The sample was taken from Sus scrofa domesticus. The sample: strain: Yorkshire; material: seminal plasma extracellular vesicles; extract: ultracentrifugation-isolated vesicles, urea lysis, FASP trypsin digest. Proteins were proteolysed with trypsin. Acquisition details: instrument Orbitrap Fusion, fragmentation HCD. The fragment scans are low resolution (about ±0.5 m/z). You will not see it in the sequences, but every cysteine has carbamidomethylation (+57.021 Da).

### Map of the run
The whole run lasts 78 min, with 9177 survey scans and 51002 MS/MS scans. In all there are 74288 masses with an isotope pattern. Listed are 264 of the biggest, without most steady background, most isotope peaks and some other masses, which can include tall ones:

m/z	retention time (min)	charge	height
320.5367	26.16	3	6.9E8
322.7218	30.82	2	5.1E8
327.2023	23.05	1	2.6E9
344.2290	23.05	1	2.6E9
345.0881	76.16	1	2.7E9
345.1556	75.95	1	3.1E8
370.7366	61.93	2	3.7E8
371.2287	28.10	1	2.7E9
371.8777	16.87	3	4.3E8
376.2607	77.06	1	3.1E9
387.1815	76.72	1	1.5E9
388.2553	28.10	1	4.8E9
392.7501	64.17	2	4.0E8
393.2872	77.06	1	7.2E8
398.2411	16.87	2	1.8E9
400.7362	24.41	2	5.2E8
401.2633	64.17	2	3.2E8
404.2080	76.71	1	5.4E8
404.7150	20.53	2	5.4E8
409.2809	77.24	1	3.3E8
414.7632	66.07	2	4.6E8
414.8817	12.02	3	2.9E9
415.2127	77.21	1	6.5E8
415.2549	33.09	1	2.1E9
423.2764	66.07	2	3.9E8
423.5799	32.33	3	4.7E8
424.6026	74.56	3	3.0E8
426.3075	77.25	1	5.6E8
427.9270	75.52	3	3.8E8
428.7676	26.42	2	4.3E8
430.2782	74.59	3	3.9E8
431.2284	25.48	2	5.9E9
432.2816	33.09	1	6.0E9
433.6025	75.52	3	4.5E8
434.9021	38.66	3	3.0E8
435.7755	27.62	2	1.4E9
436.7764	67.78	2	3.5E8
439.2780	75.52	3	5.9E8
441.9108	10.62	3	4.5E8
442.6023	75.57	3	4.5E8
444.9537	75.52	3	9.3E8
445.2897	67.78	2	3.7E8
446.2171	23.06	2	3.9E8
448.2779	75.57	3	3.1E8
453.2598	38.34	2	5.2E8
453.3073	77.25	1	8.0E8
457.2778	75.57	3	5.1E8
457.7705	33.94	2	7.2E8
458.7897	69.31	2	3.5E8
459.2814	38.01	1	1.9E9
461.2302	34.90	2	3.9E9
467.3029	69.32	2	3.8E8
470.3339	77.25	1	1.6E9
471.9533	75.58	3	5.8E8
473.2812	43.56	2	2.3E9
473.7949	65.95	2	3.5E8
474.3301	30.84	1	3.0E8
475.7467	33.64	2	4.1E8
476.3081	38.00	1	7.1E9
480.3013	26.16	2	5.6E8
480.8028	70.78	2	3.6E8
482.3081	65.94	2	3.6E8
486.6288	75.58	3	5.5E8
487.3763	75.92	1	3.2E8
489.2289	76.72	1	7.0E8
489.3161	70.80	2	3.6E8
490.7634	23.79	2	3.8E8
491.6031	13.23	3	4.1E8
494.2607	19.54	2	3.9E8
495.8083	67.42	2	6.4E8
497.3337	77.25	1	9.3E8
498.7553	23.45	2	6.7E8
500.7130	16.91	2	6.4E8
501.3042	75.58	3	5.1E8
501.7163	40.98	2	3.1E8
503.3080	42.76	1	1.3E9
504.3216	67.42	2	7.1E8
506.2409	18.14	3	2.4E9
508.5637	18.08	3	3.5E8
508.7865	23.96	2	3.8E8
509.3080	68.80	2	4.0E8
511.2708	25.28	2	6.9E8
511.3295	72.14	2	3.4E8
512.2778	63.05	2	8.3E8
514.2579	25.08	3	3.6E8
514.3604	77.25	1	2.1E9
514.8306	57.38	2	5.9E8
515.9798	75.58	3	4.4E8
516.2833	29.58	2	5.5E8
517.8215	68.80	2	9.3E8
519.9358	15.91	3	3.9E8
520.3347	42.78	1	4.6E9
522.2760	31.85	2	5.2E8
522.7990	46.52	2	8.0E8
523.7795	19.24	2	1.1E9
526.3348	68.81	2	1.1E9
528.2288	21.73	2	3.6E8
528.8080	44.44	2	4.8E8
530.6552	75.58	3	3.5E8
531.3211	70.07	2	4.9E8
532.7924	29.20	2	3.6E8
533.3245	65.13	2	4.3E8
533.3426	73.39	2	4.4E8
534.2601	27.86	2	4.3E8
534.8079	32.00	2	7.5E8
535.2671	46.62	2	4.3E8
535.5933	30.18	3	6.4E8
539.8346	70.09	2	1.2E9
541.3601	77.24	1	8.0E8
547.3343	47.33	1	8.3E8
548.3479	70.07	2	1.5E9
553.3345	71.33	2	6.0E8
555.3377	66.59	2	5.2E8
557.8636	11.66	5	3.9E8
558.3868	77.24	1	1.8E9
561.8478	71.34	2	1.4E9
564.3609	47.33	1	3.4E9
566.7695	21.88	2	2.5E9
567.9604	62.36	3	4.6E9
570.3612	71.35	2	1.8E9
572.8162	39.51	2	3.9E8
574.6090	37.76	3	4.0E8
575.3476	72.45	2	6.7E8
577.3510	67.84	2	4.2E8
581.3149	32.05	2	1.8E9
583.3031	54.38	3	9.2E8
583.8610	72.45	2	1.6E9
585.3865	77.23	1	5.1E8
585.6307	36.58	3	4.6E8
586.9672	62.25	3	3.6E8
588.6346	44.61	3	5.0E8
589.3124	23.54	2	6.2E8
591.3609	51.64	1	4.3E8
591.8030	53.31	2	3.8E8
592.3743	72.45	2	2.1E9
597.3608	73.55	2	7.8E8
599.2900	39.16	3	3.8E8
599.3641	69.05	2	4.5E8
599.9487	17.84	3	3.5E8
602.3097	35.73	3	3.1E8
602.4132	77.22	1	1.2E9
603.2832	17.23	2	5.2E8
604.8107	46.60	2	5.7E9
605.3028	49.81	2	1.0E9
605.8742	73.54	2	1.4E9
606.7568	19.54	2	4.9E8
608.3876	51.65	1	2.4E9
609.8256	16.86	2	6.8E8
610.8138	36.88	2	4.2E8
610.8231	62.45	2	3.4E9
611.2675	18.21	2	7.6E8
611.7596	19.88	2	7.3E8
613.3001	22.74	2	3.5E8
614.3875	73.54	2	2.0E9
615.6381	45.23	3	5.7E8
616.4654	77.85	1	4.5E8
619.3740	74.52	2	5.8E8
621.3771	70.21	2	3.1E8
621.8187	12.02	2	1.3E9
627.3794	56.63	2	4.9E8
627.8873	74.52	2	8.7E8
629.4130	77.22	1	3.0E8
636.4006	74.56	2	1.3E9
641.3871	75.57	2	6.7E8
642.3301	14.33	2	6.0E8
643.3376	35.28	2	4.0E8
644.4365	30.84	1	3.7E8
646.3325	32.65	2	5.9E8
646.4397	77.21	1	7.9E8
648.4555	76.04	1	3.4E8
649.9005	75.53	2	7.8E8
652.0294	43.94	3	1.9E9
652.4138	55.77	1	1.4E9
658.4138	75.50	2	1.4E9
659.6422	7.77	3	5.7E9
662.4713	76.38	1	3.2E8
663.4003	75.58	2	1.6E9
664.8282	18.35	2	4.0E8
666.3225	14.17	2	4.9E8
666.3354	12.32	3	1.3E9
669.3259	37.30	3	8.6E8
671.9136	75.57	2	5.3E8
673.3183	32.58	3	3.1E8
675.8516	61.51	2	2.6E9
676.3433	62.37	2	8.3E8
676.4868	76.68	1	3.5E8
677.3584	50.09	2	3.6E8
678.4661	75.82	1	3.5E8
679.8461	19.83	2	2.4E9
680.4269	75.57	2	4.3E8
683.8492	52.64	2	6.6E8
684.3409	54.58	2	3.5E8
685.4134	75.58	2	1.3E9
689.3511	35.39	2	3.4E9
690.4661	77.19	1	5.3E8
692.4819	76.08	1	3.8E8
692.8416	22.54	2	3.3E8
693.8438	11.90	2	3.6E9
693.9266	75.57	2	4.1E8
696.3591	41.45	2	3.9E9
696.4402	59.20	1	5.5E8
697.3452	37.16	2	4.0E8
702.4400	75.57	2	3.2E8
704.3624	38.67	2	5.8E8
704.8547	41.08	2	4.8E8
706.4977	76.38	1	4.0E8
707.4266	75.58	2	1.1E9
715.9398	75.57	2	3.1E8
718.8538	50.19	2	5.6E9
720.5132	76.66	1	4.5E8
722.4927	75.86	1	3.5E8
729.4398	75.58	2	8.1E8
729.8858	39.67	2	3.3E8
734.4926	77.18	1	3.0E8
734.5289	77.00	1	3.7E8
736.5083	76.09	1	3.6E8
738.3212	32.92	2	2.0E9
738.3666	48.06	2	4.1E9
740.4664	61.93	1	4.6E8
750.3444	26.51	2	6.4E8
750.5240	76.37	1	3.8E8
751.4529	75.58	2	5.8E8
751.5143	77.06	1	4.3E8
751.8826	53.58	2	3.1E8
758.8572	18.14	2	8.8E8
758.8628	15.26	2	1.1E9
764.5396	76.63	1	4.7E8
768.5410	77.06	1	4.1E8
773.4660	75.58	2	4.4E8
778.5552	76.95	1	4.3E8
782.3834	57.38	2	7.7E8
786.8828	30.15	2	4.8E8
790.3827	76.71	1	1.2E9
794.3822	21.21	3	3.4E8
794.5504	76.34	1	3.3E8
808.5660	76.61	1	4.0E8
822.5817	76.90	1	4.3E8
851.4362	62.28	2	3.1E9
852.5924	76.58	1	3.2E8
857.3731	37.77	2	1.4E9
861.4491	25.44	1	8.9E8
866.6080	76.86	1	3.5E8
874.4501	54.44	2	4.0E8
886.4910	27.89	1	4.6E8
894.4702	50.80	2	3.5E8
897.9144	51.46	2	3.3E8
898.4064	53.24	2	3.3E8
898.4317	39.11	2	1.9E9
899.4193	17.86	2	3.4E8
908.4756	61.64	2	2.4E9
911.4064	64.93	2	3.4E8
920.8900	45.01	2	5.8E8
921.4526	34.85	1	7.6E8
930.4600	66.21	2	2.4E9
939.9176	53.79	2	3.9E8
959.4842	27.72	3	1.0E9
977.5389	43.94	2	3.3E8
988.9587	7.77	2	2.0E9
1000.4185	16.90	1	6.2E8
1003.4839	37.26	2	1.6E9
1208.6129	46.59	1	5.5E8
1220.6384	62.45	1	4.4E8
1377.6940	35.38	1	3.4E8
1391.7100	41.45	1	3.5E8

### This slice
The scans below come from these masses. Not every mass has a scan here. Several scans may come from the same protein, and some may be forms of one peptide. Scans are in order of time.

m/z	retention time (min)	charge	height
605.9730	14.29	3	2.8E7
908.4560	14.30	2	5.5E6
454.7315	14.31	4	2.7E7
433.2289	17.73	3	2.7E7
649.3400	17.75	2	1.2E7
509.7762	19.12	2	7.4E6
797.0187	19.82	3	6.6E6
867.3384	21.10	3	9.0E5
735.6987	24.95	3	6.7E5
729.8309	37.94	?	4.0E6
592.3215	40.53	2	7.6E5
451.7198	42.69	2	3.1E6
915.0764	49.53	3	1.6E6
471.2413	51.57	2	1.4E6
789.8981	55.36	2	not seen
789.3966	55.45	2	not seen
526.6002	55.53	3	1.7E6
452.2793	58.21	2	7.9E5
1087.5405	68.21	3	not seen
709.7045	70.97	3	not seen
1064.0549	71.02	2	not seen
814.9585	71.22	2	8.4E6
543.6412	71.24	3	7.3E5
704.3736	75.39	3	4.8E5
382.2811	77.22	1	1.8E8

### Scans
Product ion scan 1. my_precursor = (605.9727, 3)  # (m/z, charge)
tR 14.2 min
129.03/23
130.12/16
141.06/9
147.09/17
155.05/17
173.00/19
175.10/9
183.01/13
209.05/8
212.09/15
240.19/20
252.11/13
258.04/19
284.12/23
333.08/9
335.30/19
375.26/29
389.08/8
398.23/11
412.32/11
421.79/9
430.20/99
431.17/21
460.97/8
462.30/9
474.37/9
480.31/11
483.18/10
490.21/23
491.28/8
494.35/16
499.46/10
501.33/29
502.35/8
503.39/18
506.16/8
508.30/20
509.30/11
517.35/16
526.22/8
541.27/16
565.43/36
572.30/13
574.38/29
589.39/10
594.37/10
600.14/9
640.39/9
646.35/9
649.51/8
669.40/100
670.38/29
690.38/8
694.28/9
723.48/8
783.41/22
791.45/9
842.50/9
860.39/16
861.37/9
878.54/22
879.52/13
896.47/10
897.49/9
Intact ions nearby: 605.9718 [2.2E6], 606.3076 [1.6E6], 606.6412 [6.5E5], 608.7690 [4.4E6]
Sequences that fit:
- EAGLHVTTSHNPAAPGEK (confidence 99%)
From: a variant or close relative of D-3-phosphoglycerate dehydrogenase (PHGDH, A5GFY8)
Annotation:
y7	669.40
y4	430.20
b11-H2O++	565.43
b11++	574.38
y7 isotope	670.38
y5	501.33
b5-H2O	490.21
y8	783.41
y4 isotope	431.17
b5	508.30
y7++	335.30
b3	258.04
y1	147.09
b10++	517.35
y6	572.30
a5	480.31
b9	896.47
p-H2O+++	600.14
y3	333.08
b8-H2O	791.45
y14++	723.48
y9++	460.97
b5-H2O isotope	491.28
b7-H2O	690.38
y5 isotope	502.35

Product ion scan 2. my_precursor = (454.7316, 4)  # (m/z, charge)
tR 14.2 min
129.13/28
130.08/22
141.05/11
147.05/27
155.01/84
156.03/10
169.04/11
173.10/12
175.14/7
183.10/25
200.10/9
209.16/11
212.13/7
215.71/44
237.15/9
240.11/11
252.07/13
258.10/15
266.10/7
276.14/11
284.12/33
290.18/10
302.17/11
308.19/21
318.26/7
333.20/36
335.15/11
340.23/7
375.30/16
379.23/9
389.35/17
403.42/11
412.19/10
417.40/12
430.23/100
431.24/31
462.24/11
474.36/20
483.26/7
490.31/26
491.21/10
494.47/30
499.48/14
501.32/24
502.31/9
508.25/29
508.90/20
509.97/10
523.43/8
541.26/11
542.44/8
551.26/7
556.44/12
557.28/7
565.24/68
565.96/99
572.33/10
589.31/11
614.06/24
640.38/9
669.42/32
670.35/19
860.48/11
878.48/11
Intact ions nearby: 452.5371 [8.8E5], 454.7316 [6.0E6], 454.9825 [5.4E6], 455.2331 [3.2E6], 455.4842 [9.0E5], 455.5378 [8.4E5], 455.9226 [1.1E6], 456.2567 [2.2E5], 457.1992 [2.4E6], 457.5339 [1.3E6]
The same neutral mass as scan 1, at another charge and at about the same time. Shared peaks include scan 1's b5, y1, y3, y4, y5, y6, y7 and y7++.
Sequences that fit:
- EAGLHVTTSHNPAAPGEK (confidence 99%)
From: a variant or close relative of D-3-phosphoglycerate dehydrogenase (PHGDH, A5GFY8)
Annotation:
y4	430.23
b11-H2O++	565.24
y4++	215.71
y3	333.20
y7	669.42
y4 isotope	431.24
b5	508.25
y1-H2O	129.13
y1	147.05
b2-H2O	183.10
y5	501.32
b3	258.10
a2	173.10
b3-H2O	240.11
y2	276.14
y7++	335.15
b6-H2O	589.31
b9-H2O	878.48
y6	572.33
y4-H2O	412.19
y5 isotope	502.31
y5-H2O	483.26

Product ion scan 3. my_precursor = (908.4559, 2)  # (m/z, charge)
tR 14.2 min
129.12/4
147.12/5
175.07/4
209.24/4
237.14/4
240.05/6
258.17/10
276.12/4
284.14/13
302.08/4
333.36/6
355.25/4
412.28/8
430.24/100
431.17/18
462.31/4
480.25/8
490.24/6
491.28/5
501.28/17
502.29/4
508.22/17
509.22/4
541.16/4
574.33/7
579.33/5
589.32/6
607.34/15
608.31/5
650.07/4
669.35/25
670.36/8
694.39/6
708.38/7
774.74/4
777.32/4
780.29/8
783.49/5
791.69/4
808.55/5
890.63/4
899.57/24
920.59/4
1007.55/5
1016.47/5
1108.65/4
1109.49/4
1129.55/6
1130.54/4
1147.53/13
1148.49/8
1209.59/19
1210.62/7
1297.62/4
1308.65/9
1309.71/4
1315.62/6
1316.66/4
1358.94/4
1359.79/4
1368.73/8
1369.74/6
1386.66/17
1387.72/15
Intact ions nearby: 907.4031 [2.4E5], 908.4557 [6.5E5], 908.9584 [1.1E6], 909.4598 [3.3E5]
The same neutral mass as scan 2, in a different charge state and at about the same time. Shared peaks include that scan's b5, y1, y2, y4, y5 and y7.
Sequences that fit:
- EAGLHVTTSHNPAAPGEK (confidence 99%)
From: a variant or close relative of D-3-phosphoglycerate dehydrogenase (PHGDH, A5GFY8)
Annotation:
y4	430.24
y7	669.35
p-H2O++	899.57
y12	1209.59
y4 isotope	431.17
b5	508.22
y5	501.28
b14	1386.66
b14 isotope	1387.72
b6	607.34
b11	1147.53
b3 or y2-H2O	258.17
y13	1308.65
y7 isotope	670.36
b14-H2O	1368.73
b11 isotope	1148.49
y4-H2O	412.28
a5	480.25
y12 isotope	1210.62
b7	708.38
b6-H2O	589.32
b5-H2O	490.24
b13	1315.62
b11-H2O	1129.55
b3-H2O	240.05
y16++	808.55
b6 isotope	608.31
a6	579.33
y10	1007.55
y1	147.12
y8	783.49
y1-H2O	129.12
y13 isotope	1309.71
b5 isotope	509.22
b13 isotope	1316.66
b13-H2O	1297.62
y2	276.12
y9	920.59
y11	1108.65
y5 isotope	502.29

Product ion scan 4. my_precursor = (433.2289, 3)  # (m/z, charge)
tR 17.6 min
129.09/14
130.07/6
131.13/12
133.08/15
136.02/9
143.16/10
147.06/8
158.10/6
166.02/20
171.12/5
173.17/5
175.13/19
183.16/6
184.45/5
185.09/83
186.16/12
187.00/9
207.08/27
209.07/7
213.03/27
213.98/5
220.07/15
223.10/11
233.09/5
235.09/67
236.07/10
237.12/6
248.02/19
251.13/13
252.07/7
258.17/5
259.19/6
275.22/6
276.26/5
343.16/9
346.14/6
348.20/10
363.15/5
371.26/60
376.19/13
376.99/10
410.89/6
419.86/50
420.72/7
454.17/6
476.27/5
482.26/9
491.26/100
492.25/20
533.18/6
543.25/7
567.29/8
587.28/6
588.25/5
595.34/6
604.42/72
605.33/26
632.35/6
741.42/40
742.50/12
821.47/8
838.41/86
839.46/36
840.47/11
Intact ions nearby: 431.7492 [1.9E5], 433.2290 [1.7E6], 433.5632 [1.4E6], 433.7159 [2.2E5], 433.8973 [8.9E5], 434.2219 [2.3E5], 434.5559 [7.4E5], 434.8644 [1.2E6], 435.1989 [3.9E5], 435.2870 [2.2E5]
Sequences that fit:
- VISCPHLGASTR (confidence 99%)
From: D-3-phosphoglycerate dehydrogenase (PHGDH, A5GFY8)
Annotation:
y5	491.26
y8	838.41
a2	185.09
y6	604.42
y7++	371.26
y8++	419.86
y7	741.42
y8 isotope	839.46
b2	213.03
y6 isotope	605.33
y5 isotope	492.25
y1	175.13
y7+++	248.02
y7 isotope	742.50
y8-NH3	821.47
y10++	543.25
y1-NH3	158.10
y2-NH3	259.19
y3-NH3	346.14
y6-NH3	587.28
y2-H2O	258.17
y3	363.15

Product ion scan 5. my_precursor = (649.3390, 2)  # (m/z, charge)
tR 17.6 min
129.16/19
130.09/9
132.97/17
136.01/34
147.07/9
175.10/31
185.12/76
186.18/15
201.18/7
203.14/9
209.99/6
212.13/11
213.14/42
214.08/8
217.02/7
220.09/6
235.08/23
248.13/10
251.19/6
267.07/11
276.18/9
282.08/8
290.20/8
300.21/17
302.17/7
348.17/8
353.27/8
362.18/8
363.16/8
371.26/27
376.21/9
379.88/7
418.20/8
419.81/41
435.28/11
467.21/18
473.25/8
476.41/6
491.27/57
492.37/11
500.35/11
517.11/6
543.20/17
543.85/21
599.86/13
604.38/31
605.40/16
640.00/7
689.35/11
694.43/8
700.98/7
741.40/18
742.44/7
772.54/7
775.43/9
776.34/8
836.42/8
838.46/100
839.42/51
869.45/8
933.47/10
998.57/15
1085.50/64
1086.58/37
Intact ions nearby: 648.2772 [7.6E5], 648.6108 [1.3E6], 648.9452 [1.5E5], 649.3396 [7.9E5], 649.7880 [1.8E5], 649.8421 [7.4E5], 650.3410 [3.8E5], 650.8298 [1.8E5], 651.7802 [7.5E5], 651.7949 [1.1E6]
Same neutral mass as scan 4, at another charge and at about the same time. Shared peaks include scan 4's y3, y5, y6, y7, y7++, y8, y8++ and y10++.
Sequences that fit:
- VISCPHLGASTR (confidence 99%)
From: D-3-phosphoglycerate dehydrogenase (PHGDH, A5GFY8)
Annotation:
y8	838.46
a2	185.12
y10	1085.50
y5	491.27
y8 isotope	839.42
b2	213.14
y8++	419.81
y10 isotope	1086.58
y6	604.38
y1	175.10
y7++	371.26
y7	741.40
b3	300.21
y10++	543.20
y6 isotope	605.40
y9	998.57
y11++	599.86
y5 isotope	492.37
y2	276.18
y5-H2O	473.25
b6	694.43
y7-H2O++	362.18
a8	836.42
y3	363.16
y7 isotope	742.44

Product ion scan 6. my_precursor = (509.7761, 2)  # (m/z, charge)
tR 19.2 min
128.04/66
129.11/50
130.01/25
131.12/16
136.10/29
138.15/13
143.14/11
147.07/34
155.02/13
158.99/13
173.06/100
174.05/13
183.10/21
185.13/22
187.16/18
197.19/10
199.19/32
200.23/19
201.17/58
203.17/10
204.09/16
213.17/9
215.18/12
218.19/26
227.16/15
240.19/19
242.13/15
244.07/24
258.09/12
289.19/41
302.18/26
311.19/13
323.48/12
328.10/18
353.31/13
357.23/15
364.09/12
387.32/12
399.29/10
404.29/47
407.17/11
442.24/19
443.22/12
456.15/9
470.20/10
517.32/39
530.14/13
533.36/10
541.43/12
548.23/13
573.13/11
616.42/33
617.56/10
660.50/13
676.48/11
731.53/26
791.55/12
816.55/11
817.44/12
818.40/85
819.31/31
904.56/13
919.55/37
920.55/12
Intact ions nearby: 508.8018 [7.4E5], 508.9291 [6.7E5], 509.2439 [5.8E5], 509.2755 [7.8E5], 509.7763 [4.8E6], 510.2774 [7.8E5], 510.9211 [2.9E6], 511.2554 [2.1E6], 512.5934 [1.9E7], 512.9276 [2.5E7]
Sequences that fit:
- VTSDVIN[Deamidated]AAK (confidence 99%)
From: D-3-phosphoglycerate dehydrogenase (PHGDH, A5GFY8)
Annotation:
a2	173.06
y8	818.40
b2	201.17
y4	404.29
y3	289.19
y5	517.32
y9	919.55
y1	147.07
y6	616.42
y8 isotope	819.31
y2	218.19
y7	731.53
b2-H2O	183.10
y9 isotope	920.55
y6 isotope	617.56

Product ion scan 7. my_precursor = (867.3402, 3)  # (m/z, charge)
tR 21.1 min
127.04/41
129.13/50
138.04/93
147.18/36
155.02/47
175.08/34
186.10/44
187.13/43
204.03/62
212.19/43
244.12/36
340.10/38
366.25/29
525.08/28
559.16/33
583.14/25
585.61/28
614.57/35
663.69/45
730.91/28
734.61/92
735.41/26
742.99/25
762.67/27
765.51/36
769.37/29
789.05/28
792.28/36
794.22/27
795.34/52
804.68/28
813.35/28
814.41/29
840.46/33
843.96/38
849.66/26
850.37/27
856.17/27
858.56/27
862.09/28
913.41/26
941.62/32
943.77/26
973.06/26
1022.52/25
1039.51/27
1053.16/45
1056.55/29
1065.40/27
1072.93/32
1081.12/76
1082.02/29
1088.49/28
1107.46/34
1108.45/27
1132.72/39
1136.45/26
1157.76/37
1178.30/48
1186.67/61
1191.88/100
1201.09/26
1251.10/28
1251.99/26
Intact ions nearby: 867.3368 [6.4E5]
Sequences that fit: no confident match

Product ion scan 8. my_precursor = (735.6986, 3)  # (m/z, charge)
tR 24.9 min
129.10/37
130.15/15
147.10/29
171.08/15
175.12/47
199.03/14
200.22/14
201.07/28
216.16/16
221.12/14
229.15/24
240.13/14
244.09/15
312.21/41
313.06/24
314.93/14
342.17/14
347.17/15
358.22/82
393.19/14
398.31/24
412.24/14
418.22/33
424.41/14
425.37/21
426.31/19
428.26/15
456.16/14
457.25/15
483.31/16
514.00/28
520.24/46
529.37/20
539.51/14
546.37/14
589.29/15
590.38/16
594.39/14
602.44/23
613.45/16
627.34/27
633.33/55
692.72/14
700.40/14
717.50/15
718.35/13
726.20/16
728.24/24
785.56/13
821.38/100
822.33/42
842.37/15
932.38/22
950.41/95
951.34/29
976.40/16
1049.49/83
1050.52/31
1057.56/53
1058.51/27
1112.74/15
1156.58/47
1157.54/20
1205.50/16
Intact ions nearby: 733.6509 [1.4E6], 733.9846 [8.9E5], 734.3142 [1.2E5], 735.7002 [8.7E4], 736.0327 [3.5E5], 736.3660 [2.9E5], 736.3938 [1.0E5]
Sequences that fit:
- KAEGGALTNASGVVESTSQAGDR (confidence 99%)
From: Protein kinase C and casein kinase substrate in neurons protein 1 (A0A481BY08)
Annotation:
y8	821.38
y9	950.41
y10	1049.49
a4	358.22
y6	633.33
b12	1057.56
y1	175.12
b13	1156.58
b12-H2O++	520.24
y8 isotope	822.33
y4	418.22
y10 isotope	1050.52
y9 isotope	951.34
b7	627.34
b12 isotope	1058.51
y9-H2O	932.38
b13 isotope	1157.54
b12++	529.37
y12	1205.50
b10++	457.25
b9	842.37
y3	347.17
b15++	692.72
b2	200.22
y12-H2O++	594.39
a8	700.40
y5	546.37

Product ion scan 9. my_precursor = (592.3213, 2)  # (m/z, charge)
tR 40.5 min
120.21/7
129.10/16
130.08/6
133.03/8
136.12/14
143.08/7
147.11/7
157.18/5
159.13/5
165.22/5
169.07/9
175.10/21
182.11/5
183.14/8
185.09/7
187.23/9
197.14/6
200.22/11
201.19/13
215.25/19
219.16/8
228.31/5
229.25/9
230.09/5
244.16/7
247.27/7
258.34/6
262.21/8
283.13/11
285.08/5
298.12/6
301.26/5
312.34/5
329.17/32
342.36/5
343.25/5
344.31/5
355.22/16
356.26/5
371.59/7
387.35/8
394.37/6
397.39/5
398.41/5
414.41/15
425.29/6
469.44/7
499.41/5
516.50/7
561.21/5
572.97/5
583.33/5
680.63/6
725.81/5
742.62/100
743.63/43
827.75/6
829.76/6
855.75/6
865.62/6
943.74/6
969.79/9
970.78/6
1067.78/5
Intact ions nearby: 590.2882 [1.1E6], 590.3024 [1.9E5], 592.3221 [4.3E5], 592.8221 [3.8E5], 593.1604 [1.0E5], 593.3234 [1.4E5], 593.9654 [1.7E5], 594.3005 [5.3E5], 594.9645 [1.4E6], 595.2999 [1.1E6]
Sequences that fit:
- VDNLPEELVR (confidence 99%)
From: Synaptotagmin-like protein 2 (SYTL2, A0A287AM15)
Annotation:
y6	742.62
y6 isotope	743.63
b3	329.17
y1	175.10
b2	215.25
a4	414.41
a2	187.23
y8	969.79
y3	387.35
y4	516.50
y8 isotope	970.78
b4-NH3	425.29
b2-H2O	197.14
y4-NH3	499.41
y1-H2O	157.18
a3	301.26
b3-NH3	312.34

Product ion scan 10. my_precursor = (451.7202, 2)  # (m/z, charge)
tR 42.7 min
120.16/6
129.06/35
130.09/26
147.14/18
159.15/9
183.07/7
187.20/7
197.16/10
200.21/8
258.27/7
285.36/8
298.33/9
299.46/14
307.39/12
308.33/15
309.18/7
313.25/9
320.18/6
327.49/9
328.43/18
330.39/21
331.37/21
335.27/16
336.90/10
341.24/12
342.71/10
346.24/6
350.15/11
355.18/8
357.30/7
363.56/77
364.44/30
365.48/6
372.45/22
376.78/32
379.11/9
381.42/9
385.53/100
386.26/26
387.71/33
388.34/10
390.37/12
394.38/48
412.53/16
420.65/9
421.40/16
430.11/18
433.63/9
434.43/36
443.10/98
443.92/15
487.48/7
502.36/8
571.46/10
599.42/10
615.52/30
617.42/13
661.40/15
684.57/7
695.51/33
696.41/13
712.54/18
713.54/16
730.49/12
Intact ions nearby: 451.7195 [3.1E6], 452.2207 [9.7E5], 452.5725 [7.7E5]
Sequences that fit: not identified

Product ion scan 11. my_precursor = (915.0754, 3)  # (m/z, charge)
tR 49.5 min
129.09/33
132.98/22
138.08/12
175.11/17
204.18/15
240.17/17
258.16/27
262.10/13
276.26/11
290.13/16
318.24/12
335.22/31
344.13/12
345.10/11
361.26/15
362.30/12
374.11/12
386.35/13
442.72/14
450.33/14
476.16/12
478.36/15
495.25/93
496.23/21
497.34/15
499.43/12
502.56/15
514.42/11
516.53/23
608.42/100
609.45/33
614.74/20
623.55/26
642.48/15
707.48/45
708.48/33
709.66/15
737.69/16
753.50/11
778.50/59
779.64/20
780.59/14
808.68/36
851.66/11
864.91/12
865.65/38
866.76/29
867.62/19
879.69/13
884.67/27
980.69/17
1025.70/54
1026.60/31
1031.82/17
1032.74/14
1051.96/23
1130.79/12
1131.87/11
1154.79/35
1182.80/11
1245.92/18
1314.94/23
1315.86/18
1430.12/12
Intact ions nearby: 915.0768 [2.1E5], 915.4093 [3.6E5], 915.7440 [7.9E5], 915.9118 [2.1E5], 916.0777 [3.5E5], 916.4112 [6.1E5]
Sequences that fit:
- KEQQQQNFVDLACECSAVICCR (confidence 99%)
From: Phospholipid-transporting ATPase (ATP8B1, A0A8D1ES72)
Annotation:
y4	608.42
y3	495.25
y6	778.50
y8	1025.70
y5	707.48
y7	865.65
y9	1154.79
y4 isotope	609.45
y2	335.22
y8 isotope	1026.60
b7	884.67
b10++	623.55
b8++	516.53
y3 isotope	496.23
y6 isotope	779.64
b10	1245.92
y1	175.11
b8	1031.82
b5	642.48
y3-NH3	478.36
b3	386.35
y2-NH3	318.24
b9	1130.79
b4	514.42
b6-NH3	753.50

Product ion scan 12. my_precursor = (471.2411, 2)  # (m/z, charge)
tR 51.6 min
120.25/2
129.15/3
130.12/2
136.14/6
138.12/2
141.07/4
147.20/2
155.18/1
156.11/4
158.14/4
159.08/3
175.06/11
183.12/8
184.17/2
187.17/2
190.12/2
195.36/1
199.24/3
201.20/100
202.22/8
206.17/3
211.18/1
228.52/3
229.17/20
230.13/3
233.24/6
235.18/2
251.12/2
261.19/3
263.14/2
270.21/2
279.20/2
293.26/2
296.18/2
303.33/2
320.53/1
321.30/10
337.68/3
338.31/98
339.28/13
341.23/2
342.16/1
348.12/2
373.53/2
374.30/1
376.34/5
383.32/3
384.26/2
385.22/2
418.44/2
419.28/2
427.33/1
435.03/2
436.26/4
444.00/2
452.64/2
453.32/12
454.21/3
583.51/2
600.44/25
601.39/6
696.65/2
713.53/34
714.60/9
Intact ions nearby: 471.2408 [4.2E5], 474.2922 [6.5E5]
Sequences that fit:
- DLLFN[Deamidated]YR (confidence 99%)
From: Phospholipid-transporting ATPase (ATP8B1, A0A8D1ES72)
Annotation:
a2	201.20
y2	338.31
y5	713.53
y4	600.44
b2	229.17
y3	453.32
y1	175.06
y2-NH3	321.30
y5 isotope	714.60
y4 isotope	601.39
Imm-Y	136.14
y3-NH3	436.26
y1-NH3	158.14
y3 isotope	454.21
Imm-F	120.25

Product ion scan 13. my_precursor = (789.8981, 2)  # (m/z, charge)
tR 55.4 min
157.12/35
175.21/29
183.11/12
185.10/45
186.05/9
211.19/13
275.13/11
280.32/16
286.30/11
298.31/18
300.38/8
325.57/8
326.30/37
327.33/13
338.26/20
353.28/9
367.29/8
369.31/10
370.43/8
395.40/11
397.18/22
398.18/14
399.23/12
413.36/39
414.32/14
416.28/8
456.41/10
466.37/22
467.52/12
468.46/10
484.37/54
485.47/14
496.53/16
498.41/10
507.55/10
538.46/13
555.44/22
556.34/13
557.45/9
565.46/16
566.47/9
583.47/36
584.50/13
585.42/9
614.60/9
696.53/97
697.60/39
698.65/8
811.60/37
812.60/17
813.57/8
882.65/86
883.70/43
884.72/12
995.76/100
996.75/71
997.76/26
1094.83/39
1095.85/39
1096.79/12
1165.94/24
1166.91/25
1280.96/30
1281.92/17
Sequences that fit:
- SPLDAVIADGTAEYR picked at isotope +1 (confidence 99%)
From: Phospholipid-transporting ATPase (ATP8B1, A0A8D1ES72)
Annotation:
y9	995.76
y6 or b7	696.53
y8 or b9	882.65
y9 isotope	996.75
b5	484.37
b2	185.10
y10	1094.83
b4	413.36
y7	811.60
b6	583.47
a2	157.12
y12	1280.96
y1	175.21
y11	1165.94
a6	555.44
b5-H2O	466.37
y2	338.26
b3	298.31
y7 isotope	812.60
y12 isotope	1281.92
b3-H2O	280.32
b6-H2O	565.46
b5 isotope	485.47
b4 isotope	414.32
b6 isotope	584.50
y4	538.46
b4-H2O	395.40
y9++	498.41
a5	456.41

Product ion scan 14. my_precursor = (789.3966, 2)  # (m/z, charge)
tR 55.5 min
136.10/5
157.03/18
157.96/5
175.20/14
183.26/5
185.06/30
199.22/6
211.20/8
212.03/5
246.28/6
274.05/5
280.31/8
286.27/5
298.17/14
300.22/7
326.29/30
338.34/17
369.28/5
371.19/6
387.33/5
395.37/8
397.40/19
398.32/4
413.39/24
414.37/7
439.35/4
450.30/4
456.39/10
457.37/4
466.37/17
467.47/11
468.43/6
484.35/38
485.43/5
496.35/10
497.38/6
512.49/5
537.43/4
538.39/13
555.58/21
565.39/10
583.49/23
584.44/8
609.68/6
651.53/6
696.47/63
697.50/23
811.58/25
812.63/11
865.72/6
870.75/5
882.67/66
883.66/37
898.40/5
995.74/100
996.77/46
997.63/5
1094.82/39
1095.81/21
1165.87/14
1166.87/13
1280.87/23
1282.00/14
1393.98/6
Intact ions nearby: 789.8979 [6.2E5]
Sequences that fit:
- SPLDAVIADGTAEYR (confidence 99%)
From: Phospholipid-transporting ATPase (ATP8B1, A0A8D1ES72)
Annotation:
y9	995.74
y8 or b9	882.67
y6 or b7	696.47
y9 isotope	996.77
y10	1094.82
b5	484.35
b2	185.06
y7	811.58
b4	413.39
y12	1280.87
b6	583.49
y10 isotope	1095.81
a6	555.58
y7-H2O++	397.40
b5-H2O	466.37
y2	338.34
y1	175.20
y12 isotope	1282.00
y11	1165.87
b3	298.17
y4	538.39
y11 isotope	1166.87
y7 isotope	812.63
b6-H2O	565.39
a5	456.39
b3-H2O	280.31
b4-H2O	395.37
b6 isotope	584.44
b4 isotope	414.37
y13	1393.98
b5 isotope	485.43
Imm-Y	136.10
y3-NH3	450.30

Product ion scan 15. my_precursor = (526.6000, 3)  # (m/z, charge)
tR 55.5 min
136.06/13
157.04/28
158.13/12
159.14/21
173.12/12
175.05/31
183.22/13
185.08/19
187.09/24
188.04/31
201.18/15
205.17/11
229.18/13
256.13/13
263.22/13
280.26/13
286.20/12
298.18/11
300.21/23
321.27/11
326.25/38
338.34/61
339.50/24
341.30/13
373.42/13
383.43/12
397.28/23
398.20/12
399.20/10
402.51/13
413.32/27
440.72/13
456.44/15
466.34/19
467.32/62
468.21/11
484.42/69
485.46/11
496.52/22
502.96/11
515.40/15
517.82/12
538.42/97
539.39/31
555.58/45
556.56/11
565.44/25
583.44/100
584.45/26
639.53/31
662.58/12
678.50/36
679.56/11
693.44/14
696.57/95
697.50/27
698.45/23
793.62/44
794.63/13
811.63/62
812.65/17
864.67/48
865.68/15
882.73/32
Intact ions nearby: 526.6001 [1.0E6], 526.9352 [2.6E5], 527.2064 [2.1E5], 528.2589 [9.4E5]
Same neutral mass as scan 14, in a different charge state and at about the same time. Recurring here: scan 14's b2, b3, b4, b5, y1, y2, y4 and y7.
Sequences that fit:
- SPLDAVIADGTAEYR (confidence 99%)
From: Phospholipid-transporting ATPase (ATP8B1, A0A8D1ES72)
Annotation:
b6 or y11++	583.44
y4	538.42
y6 or b7	696.57
b5	484.42
y7	811.63
y3	467.32
y2	338.34
b9 or y8	882.73
y1	175.05
y4 isotope	539.39
y5	639.53
b4	413.32
b6-H2O	565.44
b2	185.08
b5-H2O	466.34
y7 isotope	812.65
Imm-Y	136.06
b3-H2O	280.26
b5 isotope	485.46
y3 isotope	468.21
b3	298.18
y2-NH3	321.27

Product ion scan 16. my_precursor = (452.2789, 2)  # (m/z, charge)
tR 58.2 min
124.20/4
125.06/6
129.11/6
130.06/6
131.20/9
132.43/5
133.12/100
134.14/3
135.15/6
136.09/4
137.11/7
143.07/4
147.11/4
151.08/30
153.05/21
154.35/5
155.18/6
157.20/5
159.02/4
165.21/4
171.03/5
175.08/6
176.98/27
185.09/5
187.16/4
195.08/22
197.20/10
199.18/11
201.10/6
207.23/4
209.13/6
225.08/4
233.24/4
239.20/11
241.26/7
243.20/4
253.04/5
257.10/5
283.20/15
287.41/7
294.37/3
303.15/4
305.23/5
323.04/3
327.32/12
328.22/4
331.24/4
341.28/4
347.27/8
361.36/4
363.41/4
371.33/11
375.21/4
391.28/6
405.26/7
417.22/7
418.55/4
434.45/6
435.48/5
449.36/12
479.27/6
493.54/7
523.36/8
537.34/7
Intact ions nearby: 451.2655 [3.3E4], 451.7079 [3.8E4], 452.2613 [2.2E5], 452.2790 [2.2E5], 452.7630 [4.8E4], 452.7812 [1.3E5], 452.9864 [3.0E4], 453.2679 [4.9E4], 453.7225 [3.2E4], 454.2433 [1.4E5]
Sequences that fit: none found

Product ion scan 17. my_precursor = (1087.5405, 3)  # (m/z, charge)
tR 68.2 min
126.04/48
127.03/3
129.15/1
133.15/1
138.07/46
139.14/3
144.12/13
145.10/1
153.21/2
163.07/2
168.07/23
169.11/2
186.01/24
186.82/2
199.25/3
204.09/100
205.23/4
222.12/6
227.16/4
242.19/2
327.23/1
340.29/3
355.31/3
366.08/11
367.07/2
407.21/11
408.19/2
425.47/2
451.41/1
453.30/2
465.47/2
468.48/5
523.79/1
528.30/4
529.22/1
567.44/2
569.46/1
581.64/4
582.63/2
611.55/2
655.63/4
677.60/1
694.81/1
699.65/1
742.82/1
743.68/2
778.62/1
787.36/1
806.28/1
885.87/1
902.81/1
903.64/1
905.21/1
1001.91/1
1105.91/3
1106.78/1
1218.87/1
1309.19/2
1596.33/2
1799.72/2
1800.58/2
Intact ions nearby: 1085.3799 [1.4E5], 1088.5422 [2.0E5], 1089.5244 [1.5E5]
Sequences that fit: no confident match

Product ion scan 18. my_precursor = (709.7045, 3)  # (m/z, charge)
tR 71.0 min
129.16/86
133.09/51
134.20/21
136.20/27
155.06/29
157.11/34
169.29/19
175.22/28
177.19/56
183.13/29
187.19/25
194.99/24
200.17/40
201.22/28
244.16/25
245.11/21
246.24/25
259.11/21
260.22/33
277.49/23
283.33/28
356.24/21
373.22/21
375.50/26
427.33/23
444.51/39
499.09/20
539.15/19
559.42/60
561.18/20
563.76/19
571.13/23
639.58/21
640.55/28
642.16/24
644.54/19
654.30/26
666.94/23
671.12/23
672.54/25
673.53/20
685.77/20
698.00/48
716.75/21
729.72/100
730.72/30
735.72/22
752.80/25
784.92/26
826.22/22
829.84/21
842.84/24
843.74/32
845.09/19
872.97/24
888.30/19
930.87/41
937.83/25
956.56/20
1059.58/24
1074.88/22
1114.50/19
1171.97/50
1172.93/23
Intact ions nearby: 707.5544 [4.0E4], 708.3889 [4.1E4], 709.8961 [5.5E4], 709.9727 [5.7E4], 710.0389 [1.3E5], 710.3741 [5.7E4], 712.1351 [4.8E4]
Sequences that fit:
- AQPSNPTM[Oxidation]LPTMIGLLAEAR (confidence 98%)
From: D-3-phosphoglycerate dehydrogenase (PHGDH, A5GFY8)
Annotation:
y7	729.72
y5	559.42
y11	1171.97
b2	200.17
b8	843.74
y7 isotope	730.72
y1	175.22
y3	375.50
y6	672.54
y2	246.24
y8	842.84
y11 isotope	1172.93
y10	1074.88
y13++	716.75
b9	956.56

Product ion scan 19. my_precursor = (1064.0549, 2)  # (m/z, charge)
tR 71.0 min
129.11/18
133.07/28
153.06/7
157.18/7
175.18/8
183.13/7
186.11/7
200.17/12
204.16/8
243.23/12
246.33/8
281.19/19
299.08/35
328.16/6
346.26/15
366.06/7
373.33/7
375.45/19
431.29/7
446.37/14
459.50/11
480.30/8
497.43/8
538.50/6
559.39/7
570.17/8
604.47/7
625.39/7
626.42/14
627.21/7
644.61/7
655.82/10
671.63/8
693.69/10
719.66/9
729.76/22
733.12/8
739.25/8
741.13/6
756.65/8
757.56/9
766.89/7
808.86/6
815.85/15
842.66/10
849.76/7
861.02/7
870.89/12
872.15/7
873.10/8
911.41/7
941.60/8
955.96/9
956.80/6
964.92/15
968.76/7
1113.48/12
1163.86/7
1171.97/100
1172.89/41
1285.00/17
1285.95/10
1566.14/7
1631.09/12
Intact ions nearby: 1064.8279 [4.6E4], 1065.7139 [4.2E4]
Same neutral mass as scan 18, at another charge and at about the same time. The peaks in common include scan 18's b2, y1, y2, y3, y5, y7, y8 and y11.
Sequences that fit:
- AQPSNPTM[Oxidation]LPTMIGLLAEAR (confidence 99%)
From: D-3-phosphoglycerate dehydrogenase (PHGDH, A5GFY8)
Annotation:
y11	1171.97
y11 isotope	1172.89
y7	729.76
y3	375.45
y12	1285.00
y15++	815.85
y18++	964.92
y4	446.37
b2	200.17
y8	842.66
y18-H2O++ or y9-H2O	955.96
y2	246.33
y1	175.18
b5-H2O	480.30
b2-NH3	183.13
y5	559.39

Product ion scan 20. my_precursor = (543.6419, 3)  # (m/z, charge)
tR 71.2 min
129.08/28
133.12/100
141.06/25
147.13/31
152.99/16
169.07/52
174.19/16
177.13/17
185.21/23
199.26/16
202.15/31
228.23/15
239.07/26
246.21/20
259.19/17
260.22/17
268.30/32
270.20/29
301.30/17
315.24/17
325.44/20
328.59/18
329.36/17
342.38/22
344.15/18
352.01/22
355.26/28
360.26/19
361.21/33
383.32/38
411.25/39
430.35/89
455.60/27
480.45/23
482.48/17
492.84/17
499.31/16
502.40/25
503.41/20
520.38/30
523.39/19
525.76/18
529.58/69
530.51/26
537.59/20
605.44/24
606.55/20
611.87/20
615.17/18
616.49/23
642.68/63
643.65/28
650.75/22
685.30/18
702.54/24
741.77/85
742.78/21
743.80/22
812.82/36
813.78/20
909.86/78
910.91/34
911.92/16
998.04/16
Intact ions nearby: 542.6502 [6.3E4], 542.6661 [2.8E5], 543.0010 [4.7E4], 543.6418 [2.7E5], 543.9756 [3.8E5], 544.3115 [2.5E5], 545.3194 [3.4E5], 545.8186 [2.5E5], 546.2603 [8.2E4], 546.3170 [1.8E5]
Sequences that fit:
- NSGTCLSPAVIVGLLK (confidence 99%)
From: D-3-phosphoglycerate dehydrogenase (PHGDH, A5GFY8)
Annotation:
y4	430.35
y7	741.77
y9	909.86
y5	529.58
y6	642.68
y8	812.82
y9 isotope	910.91
b2	202.15
y1	147.13
b5	520.38
y6 isotope	643.65
y9++	455.60
y5 isotope	530.51
b5-H2O	502.40
b7-H2O	702.54
b2-NH3	185.21
b6-NH3	616.49
b4-H2O	342.38
y7 isotope	742.78
y8 isotope	813.78
b4	360.26
y2	260.22
b3	259.19
y10++	499.31
a2	174.19

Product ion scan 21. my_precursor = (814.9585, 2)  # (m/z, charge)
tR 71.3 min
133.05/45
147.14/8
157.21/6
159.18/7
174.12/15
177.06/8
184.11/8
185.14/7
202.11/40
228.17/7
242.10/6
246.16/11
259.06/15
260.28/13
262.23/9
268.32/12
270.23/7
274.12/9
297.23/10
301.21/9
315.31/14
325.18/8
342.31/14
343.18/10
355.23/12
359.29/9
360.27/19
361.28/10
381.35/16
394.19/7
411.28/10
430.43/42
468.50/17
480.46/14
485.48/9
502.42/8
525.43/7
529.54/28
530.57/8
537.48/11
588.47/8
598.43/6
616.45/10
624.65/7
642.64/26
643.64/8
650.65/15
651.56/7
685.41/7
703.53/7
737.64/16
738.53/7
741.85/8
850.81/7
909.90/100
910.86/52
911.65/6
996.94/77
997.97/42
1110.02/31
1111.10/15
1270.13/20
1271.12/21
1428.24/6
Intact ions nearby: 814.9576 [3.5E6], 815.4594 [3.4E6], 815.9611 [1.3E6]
The same neutral mass as scan 20, at another charge and at about the same time. The peaks in common include that scan's b3, b4, y1, y4, y5, y6, y7 and y9.
Sequences that fit:
- NSGTCLSPAVIVGLLK (confidence 99%)
From: D-3-phosphoglycerate dehydrogenase (PHGDH, A5GFY8)
Annotation:
y9	909.90
y10	996.94
y9 isotope	910.86
y4	430.43
y10 isotope	997.97
b2	202.11
y11	1110.02
y5	529.54
y6	642.64
y12	1270.13
b4	360.27
a2	174.12
y11 isotope	1111.10
b3	259.06
b4-H2O	342.31
b6-NH3	616.45
y7	741.85
y6 isotope	643.64
y5 isotope	530.57
y1	147.14
b5-H2O	502.42
b2-H2O	184.11
y6-H2O	624.65
b7-NH3	703.53
b3-NH3	242.10
y14	1428.24

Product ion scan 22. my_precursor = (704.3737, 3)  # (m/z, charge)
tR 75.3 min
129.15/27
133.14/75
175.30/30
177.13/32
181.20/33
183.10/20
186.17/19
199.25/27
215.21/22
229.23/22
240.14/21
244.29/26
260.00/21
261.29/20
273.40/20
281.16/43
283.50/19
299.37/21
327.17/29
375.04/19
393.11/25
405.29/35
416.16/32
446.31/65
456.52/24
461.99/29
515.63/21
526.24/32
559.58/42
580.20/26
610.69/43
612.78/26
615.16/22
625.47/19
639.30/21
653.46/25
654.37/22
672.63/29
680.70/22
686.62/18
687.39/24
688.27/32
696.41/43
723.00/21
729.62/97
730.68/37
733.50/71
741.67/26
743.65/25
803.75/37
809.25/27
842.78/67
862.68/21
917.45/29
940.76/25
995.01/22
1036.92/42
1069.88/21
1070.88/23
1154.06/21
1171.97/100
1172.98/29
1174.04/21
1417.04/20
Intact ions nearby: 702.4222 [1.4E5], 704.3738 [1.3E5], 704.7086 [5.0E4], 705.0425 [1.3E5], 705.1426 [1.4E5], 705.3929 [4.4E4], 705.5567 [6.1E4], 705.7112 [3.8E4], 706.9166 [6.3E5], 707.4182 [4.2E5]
Against scan 18, the neutral mass is about 15.99 Da lighter. Recurring here: scan 18's y1, y5, y6, y7, y8 and y11. Moved by the same mass: scan 18's b9 to 940.76.
Sequences that fit:
- AQPSNPTMLPTMIGLLAEAR (confidence 90%)
From: D-3-phosphoglycerate dehydrogenase (PHGDH, A5GFY8)
Annotation:
y11	1171.97
y7	729.62
y8	842.78
y4	446.31
b7	696.41
y5	559.58
y7 isotope	730.68
y1	175.30
y6	672.63
y11 isotope	1172.98
b9	940.76
y2-NH3	229.23

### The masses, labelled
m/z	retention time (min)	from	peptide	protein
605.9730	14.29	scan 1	EAGLHVTTSHNPAAPGEK	a variant or close relative of PHGDH
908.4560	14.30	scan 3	EAGLHVTTSHNPAAPGEK	a variant or close relative of PHGDH
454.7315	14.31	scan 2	EAGLHVTTSHNPAAPGEK	a variant or close relative of PHGDH
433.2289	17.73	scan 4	VISCPHLGASTR	PHGDH
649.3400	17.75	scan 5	VISCPHLGASTR	PHGDH
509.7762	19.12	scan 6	VTSDVIN[Deamidated]AAK	PHGDH
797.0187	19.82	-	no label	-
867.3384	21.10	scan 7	no label	-
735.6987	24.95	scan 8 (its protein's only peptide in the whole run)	KAEGGALTNASGVVESTSQAGDR	Protein kinase C and casein kinase substrate in neurons protein 1 (A0A481BY08) (rests on one peptide)
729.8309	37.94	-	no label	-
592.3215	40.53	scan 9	VDNLPEELVR	SYTL2
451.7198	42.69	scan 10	no label	-
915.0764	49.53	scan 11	KEQQQQNFVDLACECSAVICCR	ATP8B1
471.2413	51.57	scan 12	DLLFN[Deamidated]YR	ATP8B1
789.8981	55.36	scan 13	SPLDAVIADGTAEYR picked at isotope +1	ATP8B1
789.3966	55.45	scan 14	SPLDAVIADGTAEYR	ATP8B1
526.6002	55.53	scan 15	SPLDAVIADGTAEYR	ATP8B1
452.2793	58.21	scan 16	no label	-
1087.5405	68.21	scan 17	no label	-
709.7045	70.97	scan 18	AQPSNPTM[Oxidation]LPTMIGLLAEAR	PHGDH
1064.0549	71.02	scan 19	AQPSNPTM[Oxidation]LPTMIGLLAEAR	PHGDH
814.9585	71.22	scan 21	NSGTCLSPAVIVGLLK	PHGDH
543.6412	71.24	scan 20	NSGTCLSPAVIVGLLK	PHGDH
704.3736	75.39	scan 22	AQPSNPTMLPTMIGLLAEAR	PHGDH
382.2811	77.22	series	likely an ethoxylated polymer, one of a series with steps of C2H4O	-

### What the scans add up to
- Scans 1, 2, 3, 4, 5, 6, 18, 19, 20, 21 and 22: 5 peptides of D-3-phosphoglycerate dehydrogenase (PHGDH, A5GFY8) or of its close relatives.
- Scans 11, 12, 13, 14 and 15: 3 peptides of Phospholipid-transporting ATPase (ATP8B1, A0A8D1ES72). These scans cover residues 846-867, 1031-1037 and 1237-1251 of its 1256 residues.